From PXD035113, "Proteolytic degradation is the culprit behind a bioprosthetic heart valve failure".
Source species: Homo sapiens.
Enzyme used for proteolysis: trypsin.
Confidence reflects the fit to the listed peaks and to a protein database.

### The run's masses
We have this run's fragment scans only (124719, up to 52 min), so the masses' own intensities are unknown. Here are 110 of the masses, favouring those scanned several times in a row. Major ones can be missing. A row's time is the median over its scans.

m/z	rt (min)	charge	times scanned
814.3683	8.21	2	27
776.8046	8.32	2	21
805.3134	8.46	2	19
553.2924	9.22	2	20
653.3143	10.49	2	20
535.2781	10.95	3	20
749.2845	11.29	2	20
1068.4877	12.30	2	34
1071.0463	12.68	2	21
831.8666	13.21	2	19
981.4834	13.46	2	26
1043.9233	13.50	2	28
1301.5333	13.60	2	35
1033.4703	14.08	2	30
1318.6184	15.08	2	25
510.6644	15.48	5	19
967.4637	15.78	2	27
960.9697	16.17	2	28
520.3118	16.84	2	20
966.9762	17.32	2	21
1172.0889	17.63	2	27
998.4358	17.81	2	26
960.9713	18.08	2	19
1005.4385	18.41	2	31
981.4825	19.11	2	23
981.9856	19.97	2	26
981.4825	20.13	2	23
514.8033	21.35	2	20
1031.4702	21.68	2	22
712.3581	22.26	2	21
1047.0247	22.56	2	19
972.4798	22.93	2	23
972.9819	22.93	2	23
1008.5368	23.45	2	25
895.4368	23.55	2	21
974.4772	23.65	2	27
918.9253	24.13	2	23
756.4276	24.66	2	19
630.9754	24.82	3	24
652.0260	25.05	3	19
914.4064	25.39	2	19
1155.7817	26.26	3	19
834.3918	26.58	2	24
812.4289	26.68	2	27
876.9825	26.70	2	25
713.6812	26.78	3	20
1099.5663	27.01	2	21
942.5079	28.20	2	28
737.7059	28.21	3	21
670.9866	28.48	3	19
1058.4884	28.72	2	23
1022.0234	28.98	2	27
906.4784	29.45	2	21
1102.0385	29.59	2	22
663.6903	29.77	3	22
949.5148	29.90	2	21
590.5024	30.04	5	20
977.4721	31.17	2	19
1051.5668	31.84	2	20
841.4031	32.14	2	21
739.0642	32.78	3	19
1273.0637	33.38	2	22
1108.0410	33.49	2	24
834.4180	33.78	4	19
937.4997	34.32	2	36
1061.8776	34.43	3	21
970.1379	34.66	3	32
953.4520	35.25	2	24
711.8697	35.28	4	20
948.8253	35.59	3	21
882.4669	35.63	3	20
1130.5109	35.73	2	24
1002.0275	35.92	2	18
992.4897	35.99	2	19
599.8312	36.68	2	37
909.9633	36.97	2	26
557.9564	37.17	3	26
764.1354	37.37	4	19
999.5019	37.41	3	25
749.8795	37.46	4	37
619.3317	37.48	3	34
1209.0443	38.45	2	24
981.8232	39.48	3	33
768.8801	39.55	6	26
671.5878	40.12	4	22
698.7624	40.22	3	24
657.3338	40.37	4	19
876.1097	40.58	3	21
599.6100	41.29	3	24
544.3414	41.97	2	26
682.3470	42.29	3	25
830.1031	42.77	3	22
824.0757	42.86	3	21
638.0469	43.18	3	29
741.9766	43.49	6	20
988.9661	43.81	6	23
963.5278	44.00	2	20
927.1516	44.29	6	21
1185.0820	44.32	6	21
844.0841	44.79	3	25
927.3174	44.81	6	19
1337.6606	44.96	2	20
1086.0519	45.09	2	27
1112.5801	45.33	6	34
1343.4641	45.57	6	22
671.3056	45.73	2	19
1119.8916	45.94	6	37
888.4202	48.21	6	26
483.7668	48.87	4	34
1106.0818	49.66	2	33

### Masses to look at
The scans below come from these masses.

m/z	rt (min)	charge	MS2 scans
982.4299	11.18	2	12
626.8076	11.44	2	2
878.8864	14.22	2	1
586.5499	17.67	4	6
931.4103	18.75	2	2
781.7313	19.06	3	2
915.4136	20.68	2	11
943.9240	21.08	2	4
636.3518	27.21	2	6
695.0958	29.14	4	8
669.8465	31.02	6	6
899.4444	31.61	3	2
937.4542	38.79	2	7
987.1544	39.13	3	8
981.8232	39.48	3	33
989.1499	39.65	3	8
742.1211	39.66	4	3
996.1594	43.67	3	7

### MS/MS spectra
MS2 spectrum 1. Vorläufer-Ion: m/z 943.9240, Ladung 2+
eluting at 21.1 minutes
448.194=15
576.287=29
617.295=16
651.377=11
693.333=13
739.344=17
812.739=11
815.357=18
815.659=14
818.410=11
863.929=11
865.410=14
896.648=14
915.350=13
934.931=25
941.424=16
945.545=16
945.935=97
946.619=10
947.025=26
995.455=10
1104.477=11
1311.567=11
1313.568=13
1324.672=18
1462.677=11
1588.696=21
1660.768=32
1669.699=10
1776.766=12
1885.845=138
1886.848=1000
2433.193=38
Assignment: [Carbamidomethyl]-TTC[Carbamidomethyl]WDGKLEYPTC[Carbamidomethyl]AK, 25%; else TTC[Carbamidomethyl]WDGK[Carbamidomethyl]LEYPTC[Carbamidomethyl]AK, 5%
These differ only in where the modification sits.
Labelled peaks (best match):
1886.85  precursor
576.29  y5
934.93  precursor-H2O++
739.34  y6
1311.57  b10
1669.70  b13

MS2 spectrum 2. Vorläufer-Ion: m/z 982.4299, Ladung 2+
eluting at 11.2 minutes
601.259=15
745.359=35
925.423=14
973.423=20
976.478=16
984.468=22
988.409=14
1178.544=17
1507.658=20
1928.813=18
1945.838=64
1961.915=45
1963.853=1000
Assignment: NPSSAGSWNSGSSGPGSTGNR, 90%
Labelled peaks:
1963.85  precursor
745.36  y8
1507.66  y16
973.42  precursor-H2O++
601.26  b7
988.41  b10

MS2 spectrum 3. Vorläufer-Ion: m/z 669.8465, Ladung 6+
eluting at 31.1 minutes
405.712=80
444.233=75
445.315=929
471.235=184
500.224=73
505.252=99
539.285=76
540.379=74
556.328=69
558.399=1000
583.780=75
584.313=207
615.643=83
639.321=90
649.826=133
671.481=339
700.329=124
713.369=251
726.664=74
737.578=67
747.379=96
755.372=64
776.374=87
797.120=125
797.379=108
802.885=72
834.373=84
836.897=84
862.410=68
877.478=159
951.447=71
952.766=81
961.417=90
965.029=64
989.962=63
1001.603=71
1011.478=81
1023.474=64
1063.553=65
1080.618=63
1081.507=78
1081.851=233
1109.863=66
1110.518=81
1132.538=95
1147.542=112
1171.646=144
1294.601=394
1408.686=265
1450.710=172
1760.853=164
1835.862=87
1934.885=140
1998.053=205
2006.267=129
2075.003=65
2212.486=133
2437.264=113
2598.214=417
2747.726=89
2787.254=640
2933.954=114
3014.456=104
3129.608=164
Assignment: SFVHLEPMSHELPC[Carbamidomethyl]GHTQTVQAHYILN[Deamidated]GGTLLGLKK, 80%
Labelled peaks:
558.40  y5
445.32  y4
2787.25  b24
1294.60  b11
671.48  y6
713.37  b6
1081.85  b29+++ isotope
584.31  b5
471.24  b4
1450.71  b25++
1147.54  b10-H2O
405.71  b7++
1081.51  b29+++
500.22  internal QAHY
1001.60  y10
556.33  a5

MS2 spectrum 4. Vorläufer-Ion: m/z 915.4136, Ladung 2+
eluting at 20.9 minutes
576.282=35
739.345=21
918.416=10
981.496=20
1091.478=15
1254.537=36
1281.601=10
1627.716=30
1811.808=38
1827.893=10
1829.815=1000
Assignment: TTC[Carbamidomethyl]WDGKLEYPTC[Carbamidomethyl]AK, 90%
Labelled peaks:
1829.82  precursor
1254.54  b10
576.28  y5
1627.72  y13
739.35  y6
1091.48  b9
1281.60  y11

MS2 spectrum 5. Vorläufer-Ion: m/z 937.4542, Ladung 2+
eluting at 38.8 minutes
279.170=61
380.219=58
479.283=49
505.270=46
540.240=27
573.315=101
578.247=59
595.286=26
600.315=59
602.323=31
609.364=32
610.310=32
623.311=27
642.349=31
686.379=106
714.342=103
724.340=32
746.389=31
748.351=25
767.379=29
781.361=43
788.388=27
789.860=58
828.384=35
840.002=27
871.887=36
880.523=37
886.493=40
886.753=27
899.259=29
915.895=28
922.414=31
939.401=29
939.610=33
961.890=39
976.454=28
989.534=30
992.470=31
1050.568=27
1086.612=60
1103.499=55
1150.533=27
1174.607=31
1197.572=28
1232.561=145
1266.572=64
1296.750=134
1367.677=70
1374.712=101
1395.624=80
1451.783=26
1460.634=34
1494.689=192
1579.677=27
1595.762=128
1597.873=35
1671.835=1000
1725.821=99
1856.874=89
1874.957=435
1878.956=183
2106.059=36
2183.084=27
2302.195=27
Assignment: NKDQEVNFQEYVTFL, 99%
Labelled peaks:
1494.69  b12
1232.56  b10
714.34  b6
1395.62  b11
279.17  y2
789.86  b13-NH3++
380.22  y3
1103.50  b9
479.28  y4
828.38  b7
642.35  y5

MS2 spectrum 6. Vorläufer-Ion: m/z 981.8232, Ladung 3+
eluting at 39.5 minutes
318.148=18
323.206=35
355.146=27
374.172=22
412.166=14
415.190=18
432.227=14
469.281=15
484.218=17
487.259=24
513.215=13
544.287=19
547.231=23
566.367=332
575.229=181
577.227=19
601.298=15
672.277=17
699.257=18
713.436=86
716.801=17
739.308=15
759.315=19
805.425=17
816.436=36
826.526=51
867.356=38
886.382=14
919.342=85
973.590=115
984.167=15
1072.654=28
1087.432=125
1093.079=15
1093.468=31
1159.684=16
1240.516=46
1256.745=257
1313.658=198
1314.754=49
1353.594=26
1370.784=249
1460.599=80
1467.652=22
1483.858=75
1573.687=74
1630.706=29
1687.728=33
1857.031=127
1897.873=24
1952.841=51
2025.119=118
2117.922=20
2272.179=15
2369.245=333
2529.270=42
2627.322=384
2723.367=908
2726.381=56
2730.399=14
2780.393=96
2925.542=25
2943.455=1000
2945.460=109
Assignment: YGPPC[Carbamidomethyl]PSC[Carbamidomethyl]PAPEFLGGPSVFLFPPKPK, 99%
Labelled peaks:
2943.46  precursor
2723.37  y25
2369.25  y22
566.37  y5
1256.75  y11
1370.78  y13
1313.66  y24++
575.23  b5
1857.03  y17
1087.43  b10
2025.12  y19
973.59  y8
2780.39  y26
713.44  y6
919.34  b8
1460.60  b13
1483.86  y14
1573.69  b14
1952.84  b19-H2O
826.53  y7
2529.27  y23
323.21  internal PPK
1687.73  b16
1630.71  b15
1072.65  y9
355.15  internal PPC[Carbamidomethyl]
487.26  internal PEFL
547.23  a5
374.17  internal PEF
2117.92  b20
759.32  b7
318.15  b3
699.26  internal PPC[Carbamidomethyl]PSC[Carbamidomethyl]
672.28  b6
1159.68  y10
601.30  internal PEFLGG
2272.18  y21
1093.08  y20++
412.17  internal GPPC[Carbamidomethyl]
513.22  internal PSC[Carbamidomethyl]PA

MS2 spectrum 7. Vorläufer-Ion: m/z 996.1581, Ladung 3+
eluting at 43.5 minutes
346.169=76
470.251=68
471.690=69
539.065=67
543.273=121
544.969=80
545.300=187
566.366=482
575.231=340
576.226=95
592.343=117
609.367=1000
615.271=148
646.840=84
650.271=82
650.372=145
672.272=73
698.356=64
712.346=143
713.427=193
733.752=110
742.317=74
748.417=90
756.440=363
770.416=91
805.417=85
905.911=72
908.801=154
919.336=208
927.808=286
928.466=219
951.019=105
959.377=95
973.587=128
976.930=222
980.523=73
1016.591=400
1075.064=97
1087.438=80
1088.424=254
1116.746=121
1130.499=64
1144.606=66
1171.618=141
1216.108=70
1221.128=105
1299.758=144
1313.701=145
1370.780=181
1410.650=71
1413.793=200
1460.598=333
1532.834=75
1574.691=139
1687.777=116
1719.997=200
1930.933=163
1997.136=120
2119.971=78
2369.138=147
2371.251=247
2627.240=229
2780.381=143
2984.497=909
Assignment: YGPPC[Carbamidomethyl]PSC[Carbamidomethyl]PAPEFLGGPSVFLFPPK[Carbamyl]PK, 35%
Labelled peaks:
609.37  y5
1016.59  y8
756.44  y6
575.23  b5
1460.60  b13
919.34  b8
1413.79  y13
650.37  y11++
1299.76  y11
592.34  y5-NH3
1087.44  b10
672.27  b6

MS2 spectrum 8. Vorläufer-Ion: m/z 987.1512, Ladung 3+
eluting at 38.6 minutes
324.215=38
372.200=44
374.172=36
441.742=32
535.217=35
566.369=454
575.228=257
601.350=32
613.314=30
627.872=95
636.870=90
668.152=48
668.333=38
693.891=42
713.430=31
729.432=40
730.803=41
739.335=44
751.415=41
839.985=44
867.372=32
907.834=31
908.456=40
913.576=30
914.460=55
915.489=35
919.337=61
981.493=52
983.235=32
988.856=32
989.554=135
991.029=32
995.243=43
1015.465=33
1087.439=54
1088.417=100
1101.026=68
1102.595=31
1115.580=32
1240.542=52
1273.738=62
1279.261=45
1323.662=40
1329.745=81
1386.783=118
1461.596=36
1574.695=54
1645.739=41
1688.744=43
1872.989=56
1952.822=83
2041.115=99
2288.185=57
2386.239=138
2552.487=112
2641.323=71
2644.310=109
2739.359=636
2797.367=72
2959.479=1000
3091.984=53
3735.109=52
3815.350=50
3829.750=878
Assignment: YGPPC[Carbamidomethyl]PSC[Carbamidomethyl]PAPEFLGGP[Oxidation]SVFLFPPKPK, 35%
Labelled peaks:
2739.36  y25
566.37  y5
575.23  b5
1386.78  y13
2041.12  y19
627.87  y11-H2O++
636.87  y11++
1329.75  y12
919.34  b8
2288.19  y21
1872.99  y17
1087.44  b10
981.49  precursor-NH3+++
693.89  y13++
374.17  internal PEF
713.43  y6

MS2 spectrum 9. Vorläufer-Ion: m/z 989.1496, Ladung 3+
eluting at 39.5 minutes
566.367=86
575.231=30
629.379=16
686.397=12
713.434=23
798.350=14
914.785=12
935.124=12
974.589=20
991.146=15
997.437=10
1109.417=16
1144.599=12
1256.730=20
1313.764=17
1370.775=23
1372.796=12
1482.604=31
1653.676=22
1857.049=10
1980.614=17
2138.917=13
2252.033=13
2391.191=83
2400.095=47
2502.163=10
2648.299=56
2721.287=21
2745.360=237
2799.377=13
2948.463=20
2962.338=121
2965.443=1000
Assignment: unknown

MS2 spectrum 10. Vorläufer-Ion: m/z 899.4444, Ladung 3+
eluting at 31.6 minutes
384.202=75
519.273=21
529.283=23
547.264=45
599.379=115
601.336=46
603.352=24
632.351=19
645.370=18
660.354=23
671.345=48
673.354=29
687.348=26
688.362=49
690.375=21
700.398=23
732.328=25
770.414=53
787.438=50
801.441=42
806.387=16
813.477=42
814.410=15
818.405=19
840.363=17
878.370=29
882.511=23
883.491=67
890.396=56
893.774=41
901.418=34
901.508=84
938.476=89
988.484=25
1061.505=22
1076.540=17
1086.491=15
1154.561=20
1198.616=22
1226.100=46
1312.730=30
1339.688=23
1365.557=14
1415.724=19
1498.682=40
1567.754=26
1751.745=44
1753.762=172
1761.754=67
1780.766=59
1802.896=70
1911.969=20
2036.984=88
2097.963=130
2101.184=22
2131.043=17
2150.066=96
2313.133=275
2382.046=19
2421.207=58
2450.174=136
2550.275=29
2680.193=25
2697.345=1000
Assignment: VFHYLETGNHWNIFHSDPLIEK, 99%
Labelled peaks:
2313.13  y19
2450.17  y20
2097.96  b17
599.38  y5
2150.07  y18
938.48  y8
2036.98  y17
384.20  b3
2421.21  b20
547.26  b4
801.44  y7
893.77  precursor-NH3+++
1498.68  b12
660.35  b5
1061.51  b9
519.27  a4
1154.56  b19++
632.35  a5
818.41  y13++
806.39  b13++

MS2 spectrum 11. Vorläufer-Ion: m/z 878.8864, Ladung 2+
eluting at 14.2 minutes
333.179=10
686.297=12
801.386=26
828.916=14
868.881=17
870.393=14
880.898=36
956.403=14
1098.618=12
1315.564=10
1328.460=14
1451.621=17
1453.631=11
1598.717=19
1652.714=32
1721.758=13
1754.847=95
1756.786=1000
Assignment: ASFTC[Carbamidomethyl]TC[Carbamidomethyl]KPGWQGEK, 90%
Labelled peaks:
1756.79  precursor
801.39  y7
1598.72  y13
956.40  b8
870.39  precursor-NH3++
333.18  y3

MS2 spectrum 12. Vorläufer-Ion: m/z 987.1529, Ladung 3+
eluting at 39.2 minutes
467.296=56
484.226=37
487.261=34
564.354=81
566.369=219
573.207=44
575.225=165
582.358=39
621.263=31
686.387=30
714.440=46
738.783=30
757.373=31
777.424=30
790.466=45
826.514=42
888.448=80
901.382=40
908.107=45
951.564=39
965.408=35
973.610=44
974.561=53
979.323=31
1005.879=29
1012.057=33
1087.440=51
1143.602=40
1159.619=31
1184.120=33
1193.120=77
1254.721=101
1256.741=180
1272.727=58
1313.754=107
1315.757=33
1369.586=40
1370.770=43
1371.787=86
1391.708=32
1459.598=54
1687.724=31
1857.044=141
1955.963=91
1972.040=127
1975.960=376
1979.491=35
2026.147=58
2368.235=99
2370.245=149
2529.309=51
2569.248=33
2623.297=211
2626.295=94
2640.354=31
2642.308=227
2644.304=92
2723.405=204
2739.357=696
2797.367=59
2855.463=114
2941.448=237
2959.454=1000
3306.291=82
Assignment: YGPPC[Carbamidomethyl]PSC[Carbamidomethyl]P[Oxidation]APEFLGGPSVFLFPPKPK, 15%; else YGPPC[Carbamidomethyl]P[Oxidation]SC[Carbamidomethyl]PAPEFLGGPSVFLFPPKPK, 15%; else YGPPC[Carbamidomethyl]PSC[Carbamidomethyl]PAP[Oxidation]EFLGGPSVFLFPPKPK, 5%
These differ only in where the modification sits.
Labelled peaks (best match):
2959.45  precursor
2739.36  y25
2642.31  y24
566.37  y5
1256.74  y11
575.23  b5
1857.04  y17
1313.75  y12
2368.24  y22-NH3
1193.12  y22++
1370.77  y13
826.51  y7
1184.12  y22-H2O++
1012.06  y19-H2O++

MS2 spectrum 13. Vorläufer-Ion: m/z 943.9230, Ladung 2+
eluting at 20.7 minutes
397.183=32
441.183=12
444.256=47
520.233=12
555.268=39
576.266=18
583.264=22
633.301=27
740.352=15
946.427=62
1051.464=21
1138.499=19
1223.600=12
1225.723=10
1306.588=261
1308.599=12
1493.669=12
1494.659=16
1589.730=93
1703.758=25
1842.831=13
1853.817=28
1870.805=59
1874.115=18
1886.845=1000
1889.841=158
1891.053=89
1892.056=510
Assignment: TTC[Carbamidomethyl]WDGKLEYPTC[Carbamidomethyl]AK[Carbamidomethyl], 15%; else TTC[Carbamidomethyl]WDGK[Carbamidomethyl]LEYPTC[Carbamidomethyl]AK, 10%
These differ only in where the modification sits.
Labelled peaks (best match):
1886.85  precursor
633.30  y5
1223.60  y10

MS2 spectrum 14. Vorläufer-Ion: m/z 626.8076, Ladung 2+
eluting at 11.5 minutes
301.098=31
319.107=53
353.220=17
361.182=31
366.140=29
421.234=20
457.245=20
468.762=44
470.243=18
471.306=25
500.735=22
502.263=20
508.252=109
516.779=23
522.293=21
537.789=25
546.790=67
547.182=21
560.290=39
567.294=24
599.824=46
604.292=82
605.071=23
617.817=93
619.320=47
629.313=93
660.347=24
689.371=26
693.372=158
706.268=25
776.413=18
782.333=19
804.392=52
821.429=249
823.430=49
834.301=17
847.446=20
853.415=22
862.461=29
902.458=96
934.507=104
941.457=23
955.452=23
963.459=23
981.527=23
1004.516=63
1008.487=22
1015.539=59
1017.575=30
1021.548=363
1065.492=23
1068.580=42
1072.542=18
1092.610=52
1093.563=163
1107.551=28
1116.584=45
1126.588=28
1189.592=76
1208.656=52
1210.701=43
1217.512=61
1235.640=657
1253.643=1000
Assignment: C[Carbamidomethyl]ASLQK[Carbamidomethyl]FGER, 35%; else C[Carbamidomethyl]ASIQK[Carbamidomethyl]FGER, 35%
The sequence fits with Ile and with Leu.
Labelled peaks (best match):
1021.55  y8
821.43  y6
693.37  y5
508.25  y4
934.51  y7
546.79  y9++
1004.52  y8-NH3
319.11  b3
804.39  y6-NH3
301.10  b3-H2O
361.18  y3
537.79  y9-H2O++
502.26  y8-H2O++

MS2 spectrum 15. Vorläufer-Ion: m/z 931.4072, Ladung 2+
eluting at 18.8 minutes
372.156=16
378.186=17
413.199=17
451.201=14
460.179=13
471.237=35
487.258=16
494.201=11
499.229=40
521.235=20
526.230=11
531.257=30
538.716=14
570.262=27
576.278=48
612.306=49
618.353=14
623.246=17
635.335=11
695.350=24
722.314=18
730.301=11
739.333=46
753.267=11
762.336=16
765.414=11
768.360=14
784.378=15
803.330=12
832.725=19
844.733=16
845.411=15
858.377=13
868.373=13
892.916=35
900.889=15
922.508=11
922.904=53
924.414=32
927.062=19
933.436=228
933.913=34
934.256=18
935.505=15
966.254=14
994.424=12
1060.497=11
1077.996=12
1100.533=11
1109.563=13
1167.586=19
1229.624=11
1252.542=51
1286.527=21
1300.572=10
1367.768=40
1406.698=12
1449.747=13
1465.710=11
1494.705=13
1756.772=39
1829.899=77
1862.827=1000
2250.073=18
Assignment: TTC[Carbamidomethyl]W[Dioxidation]DGKLEYPTC[Carbamidomethyl]AK, 35%
Labelled peaks:
922.90  precursor-NH3++
576.28  y5
739.33  y6
1286.53  b10
722.31  y6-NH3
378.19  y3
868.37  y7
1109.56  y9
994.42  b8

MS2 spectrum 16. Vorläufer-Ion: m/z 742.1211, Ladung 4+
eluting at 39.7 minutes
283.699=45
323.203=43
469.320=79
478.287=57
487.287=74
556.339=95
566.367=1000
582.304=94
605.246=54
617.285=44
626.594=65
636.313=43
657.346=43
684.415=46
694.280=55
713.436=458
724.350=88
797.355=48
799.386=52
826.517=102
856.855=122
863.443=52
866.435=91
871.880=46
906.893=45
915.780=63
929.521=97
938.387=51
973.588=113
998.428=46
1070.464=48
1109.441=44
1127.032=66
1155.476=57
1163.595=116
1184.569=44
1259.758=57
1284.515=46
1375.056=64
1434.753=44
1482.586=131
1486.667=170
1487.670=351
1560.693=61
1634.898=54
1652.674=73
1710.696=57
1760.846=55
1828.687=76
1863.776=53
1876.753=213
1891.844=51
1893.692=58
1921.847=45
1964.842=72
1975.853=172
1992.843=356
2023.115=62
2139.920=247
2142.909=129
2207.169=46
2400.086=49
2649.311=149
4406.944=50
Assignment: YGPPC[Carbamidomethyl]PSC[Carbamidomethyl]PAPEFLGGPSVFLFPPKPK and a sodium ion in place of a proton (+21.982 Da), position not fixed by the fragments, 40%
Labelled peaks:
566.37  y5
713.44  y6
1992.84  b19
2139.92  b20
1482.59  b13
973.59  y8
826.52  y7
469.32  y4
1652.67  b15
915.78  y25+++
2400.09  b22
2207.17  y20

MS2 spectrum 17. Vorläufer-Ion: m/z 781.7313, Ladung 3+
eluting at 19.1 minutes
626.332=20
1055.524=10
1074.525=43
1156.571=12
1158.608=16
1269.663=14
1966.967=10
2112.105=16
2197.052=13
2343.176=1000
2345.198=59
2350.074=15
Assignment: GQPREPQVYTLPPSREEMTK, 60%
Labelled peaks:
2343.18  precursor
1074.53  y9
626.33  b11-H2O++
1269.66  b11
2197.05  b19
1156.57  b10
1055.52  b9

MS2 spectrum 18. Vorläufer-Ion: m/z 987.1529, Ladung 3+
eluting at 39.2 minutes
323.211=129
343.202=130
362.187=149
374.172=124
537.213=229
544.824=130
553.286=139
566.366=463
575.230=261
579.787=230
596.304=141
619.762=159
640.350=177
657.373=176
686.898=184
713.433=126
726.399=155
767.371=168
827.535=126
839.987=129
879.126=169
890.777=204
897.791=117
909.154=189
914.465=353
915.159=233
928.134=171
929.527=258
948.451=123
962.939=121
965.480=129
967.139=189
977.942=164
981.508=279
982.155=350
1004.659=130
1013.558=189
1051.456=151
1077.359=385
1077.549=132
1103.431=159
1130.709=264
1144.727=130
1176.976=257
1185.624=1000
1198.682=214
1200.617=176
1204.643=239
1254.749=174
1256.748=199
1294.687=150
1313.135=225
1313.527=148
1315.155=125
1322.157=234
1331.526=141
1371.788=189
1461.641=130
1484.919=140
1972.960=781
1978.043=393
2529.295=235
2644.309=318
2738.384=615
Assignment: YGPPC[Carbamidomethyl]P[Oxidation]SC[Carbamidomethyl]PAPEFLGGPSVFLFPPKPK, 15%; else YGPPC[Carbamidomethyl]PSC[Carbamidomethyl]P[Oxidation]APEFLGGPSVFLFPPKPK, 15%
These differ only in where the modification sits.
Labelled peaks (best match):
566.37  y5
575.23  b5
1313.14  y24-NH3++
1256.75  y11
1103.43  b10
713.43  y6

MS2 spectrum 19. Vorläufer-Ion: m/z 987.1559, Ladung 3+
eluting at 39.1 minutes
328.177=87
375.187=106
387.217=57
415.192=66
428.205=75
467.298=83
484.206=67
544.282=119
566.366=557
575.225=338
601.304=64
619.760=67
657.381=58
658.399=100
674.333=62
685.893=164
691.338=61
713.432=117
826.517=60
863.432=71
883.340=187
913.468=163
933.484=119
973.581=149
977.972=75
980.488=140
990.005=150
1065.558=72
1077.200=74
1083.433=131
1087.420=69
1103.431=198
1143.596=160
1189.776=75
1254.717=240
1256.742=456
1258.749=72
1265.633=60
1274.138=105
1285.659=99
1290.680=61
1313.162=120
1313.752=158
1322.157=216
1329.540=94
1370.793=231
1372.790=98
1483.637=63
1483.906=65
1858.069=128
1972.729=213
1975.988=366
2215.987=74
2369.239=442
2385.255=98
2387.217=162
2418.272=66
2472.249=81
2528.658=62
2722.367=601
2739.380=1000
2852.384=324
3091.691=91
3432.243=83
Assignment: YGPPC[Carbamidomethyl]P[Oxidation]SC[Carbamidomethyl]PAPEFLGGPSVFLFPPKPK, 15%; else YGPPC[Carbamidomethyl]PSC[Carbamidomethyl]P[Oxidation]APEFLGGPSVFLFPPKPK, 15%; else YGPPC[Carbamidomethyl]PSC[Carbamidomethyl]PAP[Oxidation]EFLGGPSVFLFPPKPK, 5%
These differ only in where the modification sits.
Labelled peaks (best match):
2739.38  y25
2722.37  y25-NH3
566.37  y5
1256.74  y11
575.23  b5
1370.79  y13
1103.43  b10
685.89  y13++
1313.75  y12
973.58  y8
1313.16  y24-NH3++
713.43  y6
2385.26  y22
1329.54  b12
415.19  b4
826.52  y7
657.38  y12++

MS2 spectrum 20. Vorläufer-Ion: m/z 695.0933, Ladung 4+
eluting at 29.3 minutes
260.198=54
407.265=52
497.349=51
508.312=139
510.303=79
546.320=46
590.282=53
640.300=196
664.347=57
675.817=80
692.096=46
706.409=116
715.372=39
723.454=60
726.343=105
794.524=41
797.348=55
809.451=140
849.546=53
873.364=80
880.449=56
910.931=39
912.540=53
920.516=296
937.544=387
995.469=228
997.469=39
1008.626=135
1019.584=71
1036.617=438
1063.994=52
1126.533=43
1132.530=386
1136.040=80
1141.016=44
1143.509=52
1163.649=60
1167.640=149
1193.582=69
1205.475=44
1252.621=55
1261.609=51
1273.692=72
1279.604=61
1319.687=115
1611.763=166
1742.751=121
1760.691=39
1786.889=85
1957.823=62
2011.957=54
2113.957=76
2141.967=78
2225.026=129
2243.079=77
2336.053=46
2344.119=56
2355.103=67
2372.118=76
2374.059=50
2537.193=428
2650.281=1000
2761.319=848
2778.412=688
Assignment: no reliable match

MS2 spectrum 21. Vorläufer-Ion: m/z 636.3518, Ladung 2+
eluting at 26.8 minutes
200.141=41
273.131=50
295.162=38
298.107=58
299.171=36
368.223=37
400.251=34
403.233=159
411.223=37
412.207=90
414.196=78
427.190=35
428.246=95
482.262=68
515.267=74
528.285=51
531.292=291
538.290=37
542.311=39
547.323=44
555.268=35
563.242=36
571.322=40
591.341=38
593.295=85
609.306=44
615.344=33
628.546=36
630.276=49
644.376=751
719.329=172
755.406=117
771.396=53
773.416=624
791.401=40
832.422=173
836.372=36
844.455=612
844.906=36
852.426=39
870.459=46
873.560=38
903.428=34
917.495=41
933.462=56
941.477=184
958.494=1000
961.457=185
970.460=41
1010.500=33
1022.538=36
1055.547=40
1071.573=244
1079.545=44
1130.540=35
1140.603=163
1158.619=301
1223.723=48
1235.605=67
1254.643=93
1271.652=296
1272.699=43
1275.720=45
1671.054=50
Assignment: LSLNAELQLDR, 99%
Labelled peaks:
958.49  y8
644.38  y5
773.42  y6
844.46  y7
1158.62  y10
531.29  y4
1071.57  y9
941.48  y8-NH3
1140.60  y10-H2O
403.23  y3
755.41  y6-H2O
428.25  b4
482.26  b5-NH3
411.22  b4-NH3
299.17  internal LNA

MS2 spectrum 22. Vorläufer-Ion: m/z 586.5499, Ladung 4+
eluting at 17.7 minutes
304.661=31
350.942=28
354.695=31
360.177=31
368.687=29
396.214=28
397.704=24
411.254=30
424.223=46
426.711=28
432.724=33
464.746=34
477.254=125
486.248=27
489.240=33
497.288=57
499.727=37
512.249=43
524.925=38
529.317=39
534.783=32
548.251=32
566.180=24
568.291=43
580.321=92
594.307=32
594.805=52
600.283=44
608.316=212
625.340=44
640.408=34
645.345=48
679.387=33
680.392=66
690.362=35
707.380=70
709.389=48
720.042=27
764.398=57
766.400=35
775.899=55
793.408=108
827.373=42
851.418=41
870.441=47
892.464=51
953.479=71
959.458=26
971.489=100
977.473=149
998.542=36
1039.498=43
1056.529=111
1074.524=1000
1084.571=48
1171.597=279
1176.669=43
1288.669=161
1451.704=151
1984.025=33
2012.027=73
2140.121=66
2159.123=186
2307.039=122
Assignment: GQPREPQVYTLPPSREEMTK, 90%
Labelled peaks:
1074.52  y9
608.32  internal PREPQ
1288.67  y11
1451.70  y12
977.47  y8
1056.53  y9-H2O
793.41  b7
707.38  internal PREPQV
2140.12  y18-H2O
775.90  b14++
892.46  b8
568.29  b5
1039.50  b18-H2O++
489.24  y8++
594.31  y10++
720.04  y18+++
959.46  y8-H2O

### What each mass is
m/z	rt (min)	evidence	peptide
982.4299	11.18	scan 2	NPSSAGSWNSGSSGPGSTGNR
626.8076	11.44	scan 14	C[Carbamidomethyl]ASLQK[Carbamidomethyl]FGER (only a guess)
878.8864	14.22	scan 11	ASFTC[Carbamidomethyl]TC[Carbamidomethyl]KPGWQGEK
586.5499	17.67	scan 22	GQPREPQVYTLPPSREEMTK
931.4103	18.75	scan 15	TTC[Carbamidomethyl]W[Dioxidation]DGKLEYPTC[Carbamidomethyl]AK (only a guess)
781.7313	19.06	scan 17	GQPREPQVYTLPPSREEMTK (uncertain)
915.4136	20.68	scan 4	TTC[Carbamidomethyl]WDGKLEYPTC[Carbamidomethyl]AK
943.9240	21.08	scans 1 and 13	[Carbamidomethyl]-TTC[Carbamidomethyl]WDGKLEYPTC[Carbamidomethyl]AK (only a guess)
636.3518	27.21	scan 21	LSLNAELQLDR
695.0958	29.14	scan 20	unlabelled
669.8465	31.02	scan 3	SFVHLEPMSHELPC[Carbamidomethyl]GHTQTVQAHYILN[Deamidated]GGTLLGLKK (uncertain)
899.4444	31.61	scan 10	VFHYLETGNHWNIFHSDPLIEK
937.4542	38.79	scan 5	NKDQEVNFQEYVTFL
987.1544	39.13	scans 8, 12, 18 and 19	YGPPC[Carbamidomethyl]PSC[Carbamidomethyl]PAPEFLGGP[Oxidation]SVFLFPPKPK (only a guess)
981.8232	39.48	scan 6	YGPPC[Carbamidomethyl]PSC[Carbamidomethyl]PAPEFLGGPSVFLFPPKPK
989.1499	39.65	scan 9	unlabelled
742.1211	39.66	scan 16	YGPPC[Carbamidomethyl]PSC[Carbamidomethyl]PAPEFLGGPSVFLFPPKPK + a sodium ion in place of a proton (+21.982 Da) (site open) (only a guess)
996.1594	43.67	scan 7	YGPPC[Carbamidomethyl]PSC[Carbamidomethyl]PAPEFLGGPSVFLFPPK[Carbamyl]PK (only a guess)